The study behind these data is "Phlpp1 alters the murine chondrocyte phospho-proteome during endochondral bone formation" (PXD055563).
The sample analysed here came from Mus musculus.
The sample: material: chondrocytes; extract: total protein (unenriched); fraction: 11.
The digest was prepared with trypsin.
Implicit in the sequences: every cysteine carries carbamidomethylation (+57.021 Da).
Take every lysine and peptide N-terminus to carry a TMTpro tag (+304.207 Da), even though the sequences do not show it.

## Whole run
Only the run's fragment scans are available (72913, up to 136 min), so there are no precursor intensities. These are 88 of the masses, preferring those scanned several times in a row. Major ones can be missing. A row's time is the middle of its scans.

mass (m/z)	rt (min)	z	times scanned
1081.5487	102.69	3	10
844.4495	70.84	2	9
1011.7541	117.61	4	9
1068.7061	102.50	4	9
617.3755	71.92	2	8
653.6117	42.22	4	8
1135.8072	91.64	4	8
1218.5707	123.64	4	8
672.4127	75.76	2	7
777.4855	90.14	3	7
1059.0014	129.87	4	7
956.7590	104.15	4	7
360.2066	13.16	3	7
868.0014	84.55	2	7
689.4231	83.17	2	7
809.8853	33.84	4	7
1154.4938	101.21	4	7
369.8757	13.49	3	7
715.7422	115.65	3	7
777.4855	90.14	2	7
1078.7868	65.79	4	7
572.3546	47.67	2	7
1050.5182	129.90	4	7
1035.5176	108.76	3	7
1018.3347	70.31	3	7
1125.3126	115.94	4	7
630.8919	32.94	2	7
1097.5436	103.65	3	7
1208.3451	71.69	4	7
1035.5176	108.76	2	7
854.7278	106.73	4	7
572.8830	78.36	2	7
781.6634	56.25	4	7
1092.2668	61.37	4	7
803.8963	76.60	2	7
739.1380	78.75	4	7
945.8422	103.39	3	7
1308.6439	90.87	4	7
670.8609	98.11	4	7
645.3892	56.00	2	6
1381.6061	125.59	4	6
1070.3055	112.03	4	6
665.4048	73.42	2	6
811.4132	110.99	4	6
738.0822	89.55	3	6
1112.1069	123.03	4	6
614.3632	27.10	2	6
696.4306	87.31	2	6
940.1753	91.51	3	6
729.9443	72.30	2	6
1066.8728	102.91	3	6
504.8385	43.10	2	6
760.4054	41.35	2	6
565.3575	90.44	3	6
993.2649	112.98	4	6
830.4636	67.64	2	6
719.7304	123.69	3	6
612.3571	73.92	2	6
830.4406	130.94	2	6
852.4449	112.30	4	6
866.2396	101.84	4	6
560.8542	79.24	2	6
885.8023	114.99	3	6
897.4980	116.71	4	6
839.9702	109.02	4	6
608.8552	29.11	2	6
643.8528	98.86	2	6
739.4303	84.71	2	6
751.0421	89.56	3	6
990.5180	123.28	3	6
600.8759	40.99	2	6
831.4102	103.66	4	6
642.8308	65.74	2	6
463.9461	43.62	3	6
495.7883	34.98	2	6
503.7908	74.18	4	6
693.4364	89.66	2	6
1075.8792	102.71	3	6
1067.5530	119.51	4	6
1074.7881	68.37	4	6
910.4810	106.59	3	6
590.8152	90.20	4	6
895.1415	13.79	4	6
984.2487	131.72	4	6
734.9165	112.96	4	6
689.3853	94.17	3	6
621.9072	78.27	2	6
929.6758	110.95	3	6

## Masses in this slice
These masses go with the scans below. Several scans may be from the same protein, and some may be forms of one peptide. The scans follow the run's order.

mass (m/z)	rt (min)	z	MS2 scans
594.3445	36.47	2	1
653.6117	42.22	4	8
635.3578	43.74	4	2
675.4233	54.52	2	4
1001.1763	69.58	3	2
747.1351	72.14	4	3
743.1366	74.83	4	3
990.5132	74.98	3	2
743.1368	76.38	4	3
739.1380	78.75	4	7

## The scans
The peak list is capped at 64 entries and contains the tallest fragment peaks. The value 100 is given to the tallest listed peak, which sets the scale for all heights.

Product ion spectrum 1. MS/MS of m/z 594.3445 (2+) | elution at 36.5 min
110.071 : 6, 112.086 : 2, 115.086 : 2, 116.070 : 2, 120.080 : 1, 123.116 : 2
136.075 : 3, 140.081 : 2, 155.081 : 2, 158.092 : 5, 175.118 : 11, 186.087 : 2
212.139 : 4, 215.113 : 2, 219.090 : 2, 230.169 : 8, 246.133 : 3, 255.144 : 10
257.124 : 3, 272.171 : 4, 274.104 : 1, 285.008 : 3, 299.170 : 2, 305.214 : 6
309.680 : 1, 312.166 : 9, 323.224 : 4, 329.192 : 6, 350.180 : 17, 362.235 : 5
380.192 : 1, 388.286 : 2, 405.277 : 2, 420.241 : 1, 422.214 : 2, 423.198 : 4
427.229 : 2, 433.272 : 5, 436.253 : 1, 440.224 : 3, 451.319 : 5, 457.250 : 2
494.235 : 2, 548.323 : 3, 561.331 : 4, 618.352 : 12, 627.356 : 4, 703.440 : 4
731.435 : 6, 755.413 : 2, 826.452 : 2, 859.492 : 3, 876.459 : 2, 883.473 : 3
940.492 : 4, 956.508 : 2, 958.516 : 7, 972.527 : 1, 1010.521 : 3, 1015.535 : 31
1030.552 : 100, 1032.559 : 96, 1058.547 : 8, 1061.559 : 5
Match: GAQGLQGPR
Est. probability: 99%
Alternatives: none
Ion assignments: 112.086 -> R-17 immonium; 158.092 -> y(1)-17; 175.118 -> y(1); 255.144 -> y(2)-17; 257.124 -> int AQG; 272.171 -> y(2); 299.170 -> int QGL; 305.214 -> intact tag; 312.166 -> y(3)-17; 329.192 -> y(3); 362.235 -> b(1); 405.277 -> a(2); 427.229 -> int QGLQ; 433.272 -> b(2); 440.224 -> y(4)-17; 457.250 -> y(4); 561.331 -> b(3); 618.352 -> b(4); 627.356 -> y(6); 703.440 -> a(5); 731.435 -> b(5); 755.413 -> y(7); 826.452 -> y(8); 859.492 -> b(6)

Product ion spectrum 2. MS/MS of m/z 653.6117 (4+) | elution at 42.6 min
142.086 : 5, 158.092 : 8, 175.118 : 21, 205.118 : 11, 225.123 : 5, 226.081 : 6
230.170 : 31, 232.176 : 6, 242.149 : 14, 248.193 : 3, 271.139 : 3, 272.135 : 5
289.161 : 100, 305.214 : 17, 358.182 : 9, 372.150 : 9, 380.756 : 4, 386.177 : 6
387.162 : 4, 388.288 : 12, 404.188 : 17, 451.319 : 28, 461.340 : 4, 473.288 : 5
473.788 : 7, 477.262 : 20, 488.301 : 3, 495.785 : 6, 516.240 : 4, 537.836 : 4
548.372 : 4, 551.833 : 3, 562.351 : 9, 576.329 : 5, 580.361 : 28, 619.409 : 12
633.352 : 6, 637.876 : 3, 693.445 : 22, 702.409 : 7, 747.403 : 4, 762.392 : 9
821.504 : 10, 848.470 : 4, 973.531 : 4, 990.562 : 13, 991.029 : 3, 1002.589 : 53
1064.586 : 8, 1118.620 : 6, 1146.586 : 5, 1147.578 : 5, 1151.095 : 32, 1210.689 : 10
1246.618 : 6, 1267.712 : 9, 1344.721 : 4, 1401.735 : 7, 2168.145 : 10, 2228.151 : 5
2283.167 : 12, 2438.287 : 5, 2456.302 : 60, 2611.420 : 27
Match: unknown

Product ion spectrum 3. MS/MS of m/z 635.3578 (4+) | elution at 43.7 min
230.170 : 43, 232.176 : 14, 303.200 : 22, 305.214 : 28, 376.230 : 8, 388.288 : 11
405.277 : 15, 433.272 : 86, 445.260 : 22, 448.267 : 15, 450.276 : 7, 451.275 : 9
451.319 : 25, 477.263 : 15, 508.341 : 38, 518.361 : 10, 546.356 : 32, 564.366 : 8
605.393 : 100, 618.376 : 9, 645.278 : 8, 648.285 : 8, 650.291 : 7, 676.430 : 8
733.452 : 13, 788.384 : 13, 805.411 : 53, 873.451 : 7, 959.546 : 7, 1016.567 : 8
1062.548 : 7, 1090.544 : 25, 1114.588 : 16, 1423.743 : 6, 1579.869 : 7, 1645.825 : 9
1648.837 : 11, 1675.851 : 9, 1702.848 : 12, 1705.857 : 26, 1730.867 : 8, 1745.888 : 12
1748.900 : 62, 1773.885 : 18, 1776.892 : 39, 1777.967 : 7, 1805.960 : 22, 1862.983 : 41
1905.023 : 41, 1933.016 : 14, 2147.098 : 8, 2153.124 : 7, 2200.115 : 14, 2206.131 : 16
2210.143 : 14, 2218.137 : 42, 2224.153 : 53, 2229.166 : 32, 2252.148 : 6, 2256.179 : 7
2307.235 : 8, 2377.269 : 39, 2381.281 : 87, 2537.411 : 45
Match: GDRGDVGEKGPEGAPGK
Est. probability: 99%
Alternatives: none
Ion assignments: 303.200 -> y(3)^2; 305.214 -> intact tag; 451.319 -> y(1); 477.263 -> b(2); 508.341 -> y(2); 605.393 -> y(3); 676.430 -> y(4); 733.452 -> y(5); 788.384 -> b(5)-17; 805.411 -> b(5); 959.546 -> y(7); 1016.567 -> y(8); 1062.548 -> a(8); 1090.544 -> b(8); 1579.869 -> b(10); 1777.967 -> a(12); 1805.960 -> b(12); 1862.983 -> b(13)

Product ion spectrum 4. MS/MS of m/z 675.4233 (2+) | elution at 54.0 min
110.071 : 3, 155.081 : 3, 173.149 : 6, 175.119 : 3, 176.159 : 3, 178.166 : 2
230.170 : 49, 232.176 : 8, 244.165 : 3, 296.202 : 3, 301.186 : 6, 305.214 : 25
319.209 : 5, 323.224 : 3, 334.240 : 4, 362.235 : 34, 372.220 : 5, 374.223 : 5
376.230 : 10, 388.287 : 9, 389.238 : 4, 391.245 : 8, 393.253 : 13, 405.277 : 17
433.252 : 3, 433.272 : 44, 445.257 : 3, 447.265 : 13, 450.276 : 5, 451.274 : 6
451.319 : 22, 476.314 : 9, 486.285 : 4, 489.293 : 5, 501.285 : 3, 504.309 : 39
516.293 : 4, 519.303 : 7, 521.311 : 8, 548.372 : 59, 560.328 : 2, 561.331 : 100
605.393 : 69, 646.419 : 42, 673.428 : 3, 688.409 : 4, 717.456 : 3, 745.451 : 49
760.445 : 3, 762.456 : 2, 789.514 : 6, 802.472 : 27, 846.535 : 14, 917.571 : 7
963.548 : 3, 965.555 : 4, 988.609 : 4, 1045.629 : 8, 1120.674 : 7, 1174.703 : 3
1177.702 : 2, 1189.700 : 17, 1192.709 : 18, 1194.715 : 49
Match: GAAGIAGPK
Est. probability: 99%
Alternatives: none
Ion assignments: 155.081 -> int GP; 305.214 -> intact tag; 334.240 -> a(1); 362.235 -> b(1); 405.277 -> a(2); 433.272 -> b(2); 451.319 -> y(1); 476.314 -> a(3); 504.309 -> b(3); 548.372 -> y(2); 561.331 -> b(4); 605.393 -> y(3); 717.456 -> a(6); 745.451 -> b(6); 789.514 -> y(5); 802.472 -> b(7); 846.535 -> y(6); 917.571 -> y(7); 988.609 -> y(8)

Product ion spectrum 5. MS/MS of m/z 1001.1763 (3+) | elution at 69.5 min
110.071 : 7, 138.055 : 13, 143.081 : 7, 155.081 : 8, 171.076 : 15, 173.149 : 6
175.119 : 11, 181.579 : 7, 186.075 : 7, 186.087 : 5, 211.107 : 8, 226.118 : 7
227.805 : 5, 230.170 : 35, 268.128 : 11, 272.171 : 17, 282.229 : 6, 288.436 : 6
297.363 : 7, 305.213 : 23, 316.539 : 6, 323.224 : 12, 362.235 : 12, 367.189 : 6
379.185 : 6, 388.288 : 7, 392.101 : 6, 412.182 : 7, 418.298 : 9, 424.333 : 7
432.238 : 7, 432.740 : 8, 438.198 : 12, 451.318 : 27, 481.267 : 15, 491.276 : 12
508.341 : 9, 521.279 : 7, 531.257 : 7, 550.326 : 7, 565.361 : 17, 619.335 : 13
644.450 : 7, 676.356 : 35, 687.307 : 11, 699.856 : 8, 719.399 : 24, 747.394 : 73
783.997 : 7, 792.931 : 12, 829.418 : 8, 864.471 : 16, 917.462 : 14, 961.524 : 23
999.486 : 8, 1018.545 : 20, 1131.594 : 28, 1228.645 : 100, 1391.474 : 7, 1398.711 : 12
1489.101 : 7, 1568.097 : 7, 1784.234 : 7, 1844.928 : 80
Match: GEQGAP[Oxidation]GPSGFQGLP[Oxidation]GPP[Oxidation]GPP[Oxidation]GEGGK
Est. probability: 70%
Alternatives: none
Ion assignments: 143.081 -> int P[Oxidation]G-28; 155.081 -> int GP; 171.076 -> int P[Oxidation]G; 186.087 -> int QG; 211.107 -> int PP[Oxidation]; 268.128 -> int P[Oxidation]GP; 305.213 -> intact tag; 362.235 -> b(1); 412.182 -> int P[Oxidation]GPSG; 432.740 -> y(6)^2; 438.198 -> int P[Oxidation]GPP[Oxidation]G; 451.318 -> y(1); 481.267 -> y(7)^2; 491.276 -> b(2); 508.341 -> y(2); 565.361 -> y(3); 619.335 -> b(3); 676.356 -> b(4); 699.856 -> y(12)^2; 719.399 -> a(5); 747.394 -> b(5); 864.471 -> y(6); 917.462 -> b(7); 961.524 -> y(7); 1018.545 -> y(8); 1131.594 -> y(9); 1228.645 -> y(10); 1398.711 -> y(12)

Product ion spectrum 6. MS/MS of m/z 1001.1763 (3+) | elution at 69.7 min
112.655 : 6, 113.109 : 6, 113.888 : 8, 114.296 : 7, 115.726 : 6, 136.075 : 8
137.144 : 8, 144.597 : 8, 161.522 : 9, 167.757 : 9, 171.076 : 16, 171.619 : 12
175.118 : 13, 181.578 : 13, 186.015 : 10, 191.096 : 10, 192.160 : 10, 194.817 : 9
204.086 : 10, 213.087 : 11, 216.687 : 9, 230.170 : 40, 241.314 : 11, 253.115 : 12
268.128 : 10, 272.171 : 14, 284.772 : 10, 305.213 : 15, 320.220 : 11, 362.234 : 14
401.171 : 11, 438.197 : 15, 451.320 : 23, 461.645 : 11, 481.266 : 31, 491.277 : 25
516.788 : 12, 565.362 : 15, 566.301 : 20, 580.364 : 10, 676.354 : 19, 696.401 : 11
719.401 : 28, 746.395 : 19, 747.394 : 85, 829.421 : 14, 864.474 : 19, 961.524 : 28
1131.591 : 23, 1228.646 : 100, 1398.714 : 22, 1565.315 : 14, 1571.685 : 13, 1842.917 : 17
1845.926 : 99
Match: GEQGAP[Oxidation]GPSGFQGLP[Oxidation]GPP[Oxidation]GPP[Oxidation]GEGGK
Est. probability: 30%
Alternatives: none
Ion assignments: 171.076 -> int P[Oxidation]G; 268.128 -> int P[Oxidation]GP; 305.213 -> intact tag; 362.234 -> b(1); 438.197 -> int P[Oxidation]GPP[Oxidation]G; 451.320 -> y(1); 481.266 -> y(7)^2; 491.277 -> b(2); 565.362 -> y(3); 566.301 -> y(9)^2; 676.354 -> b(4); 719.401 -> a(5); 747.394 -> b(5); 864.474 -> y(6); 961.524 -> y(7); 1131.591 -> y(9); 1228.646 -> y(10); 1398.714 -> y(12)

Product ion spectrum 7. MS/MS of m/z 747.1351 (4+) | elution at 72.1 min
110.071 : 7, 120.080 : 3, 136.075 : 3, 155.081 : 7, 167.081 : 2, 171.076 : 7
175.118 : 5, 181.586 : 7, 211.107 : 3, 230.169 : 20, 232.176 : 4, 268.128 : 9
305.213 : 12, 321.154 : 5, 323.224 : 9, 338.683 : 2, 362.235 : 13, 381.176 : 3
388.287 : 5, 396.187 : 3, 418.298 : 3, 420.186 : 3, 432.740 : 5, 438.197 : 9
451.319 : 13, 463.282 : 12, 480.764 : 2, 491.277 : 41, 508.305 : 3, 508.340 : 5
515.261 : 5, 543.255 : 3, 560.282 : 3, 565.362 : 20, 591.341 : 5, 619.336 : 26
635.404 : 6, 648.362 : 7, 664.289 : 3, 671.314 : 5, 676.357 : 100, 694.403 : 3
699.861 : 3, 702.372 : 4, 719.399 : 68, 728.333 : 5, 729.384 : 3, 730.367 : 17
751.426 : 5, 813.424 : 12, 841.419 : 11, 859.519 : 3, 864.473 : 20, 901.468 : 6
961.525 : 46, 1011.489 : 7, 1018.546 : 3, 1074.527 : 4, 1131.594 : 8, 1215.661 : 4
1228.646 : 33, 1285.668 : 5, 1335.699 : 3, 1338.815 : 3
Match: GEQGAPGPSGFQGLP[Oxidation]GPP[Oxidation]GPP[Oxidation]GEGGK
Est. probability: 85%
Alternatives: none
Ion assignments: 120.080 -> F immonium; 155.081 -> int PG; 171.076 -> int P[Oxidation]G; 211.107 -> int PP[Oxidation]; 268.128 -> int P[Oxidation]GP; 305.213 -> intact tag; 362.235 -> b(1); 381.176 -> int P[Oxidation]GPP[Oxidation]; 396.187 -> int PGPSG; 420.186 -> int SGFQ; 432.740 -> y(6)^2; 438.197 -> int P[Oxidation]GPP[Oxidation]G; 451.319 -> y(1); 463.282 -> a(2); 491.277 -> b(2); 508.340 -> y(2); 543.255 -> int PGPSGF; 565.362 -> y(3); 591.341 -> a(3); 619.336 -> b(3); 648.362 -> a(4); 676.357 -> b(4); 694.403 -> y(4); 699.861 -> y(12)^2; 729.384 -> b(5)-18; 730.367 -> b(5)-17; 751.426 -> y(5); 864.473 -> y(6); 901.468 -> b(7); 961.525 -> y(7); 1018.546 -> y(8); 1131.594 -> y(9); 1228.646 -> y(10); 1285.668 -> y(11)

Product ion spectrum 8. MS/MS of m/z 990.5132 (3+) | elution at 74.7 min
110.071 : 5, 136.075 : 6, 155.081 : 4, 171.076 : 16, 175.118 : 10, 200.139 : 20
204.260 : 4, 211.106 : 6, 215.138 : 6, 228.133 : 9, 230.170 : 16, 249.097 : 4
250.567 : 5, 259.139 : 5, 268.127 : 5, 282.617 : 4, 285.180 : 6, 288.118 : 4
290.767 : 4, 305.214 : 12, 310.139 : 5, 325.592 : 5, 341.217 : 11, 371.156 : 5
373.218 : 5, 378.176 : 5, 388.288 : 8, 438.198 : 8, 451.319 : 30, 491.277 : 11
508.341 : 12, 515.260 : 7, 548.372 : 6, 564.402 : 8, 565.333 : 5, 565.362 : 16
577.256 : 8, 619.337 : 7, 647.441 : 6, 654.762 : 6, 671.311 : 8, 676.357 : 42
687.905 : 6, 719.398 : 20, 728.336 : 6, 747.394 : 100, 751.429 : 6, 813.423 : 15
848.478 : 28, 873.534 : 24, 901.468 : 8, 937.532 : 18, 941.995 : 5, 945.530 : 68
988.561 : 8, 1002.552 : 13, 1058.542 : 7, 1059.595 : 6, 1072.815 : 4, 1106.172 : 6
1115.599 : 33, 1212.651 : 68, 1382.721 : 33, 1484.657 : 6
Against scan 7, this peptide measures about 15.99 Da lighter. The peaks in common include scan 7's b(2), b(3), b(4), b(7), y(1), y(2), y(3) and y(5). Shifted by that mass: scan 7's y(6) to 848.478, y(7) to 945.530, y(8) to 1002.552, y(9) to 1115.599, y(10) to 1212.651.
Match: GEQGAPGPSGFQGLP[Oxidation]GPP[Oxidation]GPPGEGGK
Est. probability: 70%
Alternatives: none
Ion assignments: 155.081 -> int PG; 171.076 -> int P[Oxidation]G; 211.106 -> int PP[Oxidation]; 268.127 -> int P[Oxidation]GP; 305.214 -> intact tag; 438.198 -> int P[Oxidation]GPP[Oxidation]G; 451.319 -> y(1); 491.277 -> b(2); 508.341 -> y(2); 565.362 -> y(3); 619.337 -> b(3); 676.357 -> b(4); 719.398 -> a(5); 747.394 -> b(5); 751.429 -> y(5); 848.478 -> y(6); 901.468 -> b(7); 945.530 -> y(7); 1002.552 -> y(8); 1115.599 -> y(9); 1212.651 -> y(10); 1382.721 -> y(12)

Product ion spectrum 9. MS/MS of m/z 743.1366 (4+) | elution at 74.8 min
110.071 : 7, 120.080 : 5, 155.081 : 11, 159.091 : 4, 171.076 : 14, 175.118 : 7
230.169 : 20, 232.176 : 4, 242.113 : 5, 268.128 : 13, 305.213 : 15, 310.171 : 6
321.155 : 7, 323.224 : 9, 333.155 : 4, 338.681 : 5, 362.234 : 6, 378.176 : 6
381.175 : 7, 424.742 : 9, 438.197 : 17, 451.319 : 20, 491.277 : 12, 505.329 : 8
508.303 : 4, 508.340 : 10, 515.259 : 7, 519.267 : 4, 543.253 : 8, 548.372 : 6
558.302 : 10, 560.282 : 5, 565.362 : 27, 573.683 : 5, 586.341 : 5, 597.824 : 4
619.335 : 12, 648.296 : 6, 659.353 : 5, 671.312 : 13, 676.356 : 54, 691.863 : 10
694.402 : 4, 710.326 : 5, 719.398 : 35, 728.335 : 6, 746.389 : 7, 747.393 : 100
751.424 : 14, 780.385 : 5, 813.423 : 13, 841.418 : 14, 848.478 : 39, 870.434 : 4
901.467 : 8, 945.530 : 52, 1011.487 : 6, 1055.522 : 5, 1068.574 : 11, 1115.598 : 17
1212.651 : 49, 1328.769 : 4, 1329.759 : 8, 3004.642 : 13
Against scan 7, the neutral mass is about 15.99 Da lighter. The peaks in common include scan 7's b(3), b(4), b(7), y(1), y(2), y(3), y(4) and y(5). Moved by the same mass, divided by the ion's charge: scan 7's y(6) to 848.478, y(6)^2 to 424.742, y(7) to 945.530, y(9) to 1115.598, y(10) to 1212.651.
Match: GEQGAPGPSGFQGLP[Oxidation]GPP[Oxidation]GPPGEGGK
Est. probability: 70%
Alternatives: none
Ion assignments: 120.080 -> F immonium; 155.081 -> int PG; 171.076 -> int P[Oxidation]G; 242.113 -> int GPS; 268.128 -> int P[Oxidation]GP; 305.213 -> intact tag; 333.155 -> int GFQ; 362.234 -> b(1); 381.175 -> int P[Oxidation]GPP[Oxidation]; 424.742 -> y(6)^2; 438.197 -> int P[Oxidation]GPP[Oxidation]G; 451.319 -> y(1); 491.277 -> b(2); 508.340 -> y(2); 543.253 -> int PGPSGF; 558.302 -> y(9)^2; 565.362 -> y(3); 597.824 -> y(10)-18^2; 619.335 -> b(3); 676.356 -> b(4); 691.863 -> y(12)^2; 694.402 -> y(4); 719.398 -> a(5); 747.393 -> b(5); 751.424 -> y(5); 848.478 -> y(6); 901.467 -> b(7); 945.530 -> y(7); 1115.598 -> y(9); 1212.651 -> y(10)

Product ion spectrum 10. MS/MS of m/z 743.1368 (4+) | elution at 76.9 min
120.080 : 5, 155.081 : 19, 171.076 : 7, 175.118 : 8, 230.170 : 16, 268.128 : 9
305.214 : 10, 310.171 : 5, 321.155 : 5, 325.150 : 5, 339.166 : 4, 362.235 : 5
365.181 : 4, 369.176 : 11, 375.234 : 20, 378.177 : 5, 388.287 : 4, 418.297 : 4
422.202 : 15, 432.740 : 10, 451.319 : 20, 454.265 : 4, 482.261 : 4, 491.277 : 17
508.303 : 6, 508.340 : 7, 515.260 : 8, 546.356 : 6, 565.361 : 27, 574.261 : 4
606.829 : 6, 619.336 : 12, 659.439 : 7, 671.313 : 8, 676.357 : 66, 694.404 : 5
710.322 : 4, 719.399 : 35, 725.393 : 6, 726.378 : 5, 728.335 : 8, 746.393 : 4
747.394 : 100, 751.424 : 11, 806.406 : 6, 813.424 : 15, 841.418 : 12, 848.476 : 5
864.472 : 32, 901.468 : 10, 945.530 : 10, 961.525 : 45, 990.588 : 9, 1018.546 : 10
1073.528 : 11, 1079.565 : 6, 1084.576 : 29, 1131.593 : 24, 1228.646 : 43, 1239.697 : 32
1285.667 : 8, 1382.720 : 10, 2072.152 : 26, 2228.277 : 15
Against scan 7, this peptide measures about 15.99 Da lighter. Shared peaks include scan 7's y(5), y(6), y(6)^2, y(7), y(8), y(9), y(10) and y(11).
Match: GEQGAPGPSGFQGLPGPP[Oxidation]GPP[Oxidation]GEGGK
Est. probability: 75%
Alternatives: none
Ion assignments: 120.080 -> F immonium; 155.081 -> int PG; 171.076 -> int P[Oxidation]G; 268.128 -> int GPP[Oxidation]; 305.214 -> intact tag; 325.150 -> int GPP[Oxidation]G; 339.166 -> int PGPS; 362.235 -> b(1); 365.181 -> int PGPP[Oxidation]; 422.202 -> int PGPP[Oxidation]G; 432.740 -> y(6)^2; 451.319 -> y(1); 491.277 -> b(2); 508.340 -> y(2); 565.361 -> y(3); 574.261 -> int PSGFQG; 619.336 -> b(3); 676.357 -> b(4); 694.404 -> y(4); 719.399 -> a(5); 747.394 -> b(5); 751.424 -> y(5); 864.472 -> y(6); 901.468 -> b(7); 961.525 -> y(7); 1018.546 -> y(8); 1131.593 -> y(9); 1228.646 -> y(10); 1285.667 -> y(11); 1382.720 -> y(12)

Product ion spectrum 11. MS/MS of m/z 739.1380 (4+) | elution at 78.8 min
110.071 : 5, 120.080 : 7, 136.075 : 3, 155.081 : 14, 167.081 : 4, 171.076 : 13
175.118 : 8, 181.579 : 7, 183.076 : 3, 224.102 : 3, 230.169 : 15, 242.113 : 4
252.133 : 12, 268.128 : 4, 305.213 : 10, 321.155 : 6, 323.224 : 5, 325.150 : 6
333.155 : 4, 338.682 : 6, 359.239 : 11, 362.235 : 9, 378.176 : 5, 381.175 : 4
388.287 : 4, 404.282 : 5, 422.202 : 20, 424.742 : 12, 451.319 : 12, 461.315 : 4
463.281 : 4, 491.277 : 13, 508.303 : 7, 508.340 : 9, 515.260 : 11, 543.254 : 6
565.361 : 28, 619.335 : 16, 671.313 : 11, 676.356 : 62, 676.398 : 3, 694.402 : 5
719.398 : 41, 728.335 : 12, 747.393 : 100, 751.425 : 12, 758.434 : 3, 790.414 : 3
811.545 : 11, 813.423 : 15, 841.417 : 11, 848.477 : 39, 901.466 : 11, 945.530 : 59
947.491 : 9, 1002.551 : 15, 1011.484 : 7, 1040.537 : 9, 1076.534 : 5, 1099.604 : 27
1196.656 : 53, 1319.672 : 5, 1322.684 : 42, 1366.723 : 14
Compared with scan 7, this peptide measures about 31.99 Da lighter. The peaks in common include that scan's b(3), b(4), b(7), y(1), y(2), y(3), y(4) and y(5). Shifted by that mass: scan 7's y(9) to 1099.604, y(10) to 1196.656.
Match: GEQGAPGPSGFQGLP[Oxidation]GPPGPPGEGGK
Est. probability: 70%
Alternatives: none
Ion assignments: 120.080 -> F immonium; 155.081 -> int PG; 171.076 -> int P[Oxidation]G; 224.102 -> int GPS-18; 242.113 -> int GPS; 252.133 -> int PGP; 268.128 -> int P[Oxidation]GP; 305.213 -> intact tag; 333.155 -> int GFQ; 362.235 -> b(1); 381.175 -> int PPGE; 422.202 -> int P[Oxidation]GPPG; 424.742 -> y(6)^2; 451.319 -> y(1); 463.281 -> a(2); 491.277 -> b(2); 508.340 -> y(2); 543.254 -> int PGPSGF; 565.361 -> y(3); 619.335 -> b(3); 676.356 -> b(4); 676.398 -> y(4)-18; 694.402 -> y(4); 719.398 -> a(5); 747.393 -> b(5); 751.425 -> y(5); 848.477 -> y(6); 901.466 -> b(7); 945.530 -> y(7); 1002.551 -> y(8); 1099.604 -> y(9); 1196.656 -> y(10); 1366.723 -> y(12)

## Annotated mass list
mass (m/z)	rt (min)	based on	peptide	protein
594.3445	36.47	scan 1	GAQGLQGPR	Col2a1
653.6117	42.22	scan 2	unknown	-
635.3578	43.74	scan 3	GDRGDVGEKGPEGAPGK	Col2a1
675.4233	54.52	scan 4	GAAGIAGPK	Col2a1
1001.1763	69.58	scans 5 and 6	GEQGAP[Oxidation]GPSGFQGLP[Oxidation]GPP[Oxidation]GPP[Oxidation]GEGGK (uncertain)	Col2a1, if the peptide is right
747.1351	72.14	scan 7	GEQGAPGPSGFQGLP[Oxidation]GPP[Oxidation]GPP[Oxidation]GEGGK	Col2a1
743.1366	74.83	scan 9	GEQGAPGPSGFQGLP[Oxidation]GPP[Oxidation]GPPGEGGK (uncertain)	Col2a1, if the peptide is right
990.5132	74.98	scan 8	GEQGAPGPSGFQGLP[Oxidation]GPP[Oxidation]GPPGEGGK (uncertain)	Col2a1, if the peptide is right
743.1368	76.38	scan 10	GEQGAPGPSGFQGLPGPP[Oxidation]GPP[Oxidation]GEGGK (uncertain)	Col2a1, if the peptide is right
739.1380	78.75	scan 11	GEQGAPGPSGFQGLP[Oxidation]GPPGPPGEGGK (uncertain)	Col2a1, if the peptide is right

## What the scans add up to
- Scans 1, 3, 4 and 7: 4 peptides of Collagen alpha-1(II) chain (Col2a1, P28481). These scans cover residues 654-679, 711-719 and 756-781 of its 1487 residues. Scans 5, 6, 8, 9, 10 and 11 may belong here too.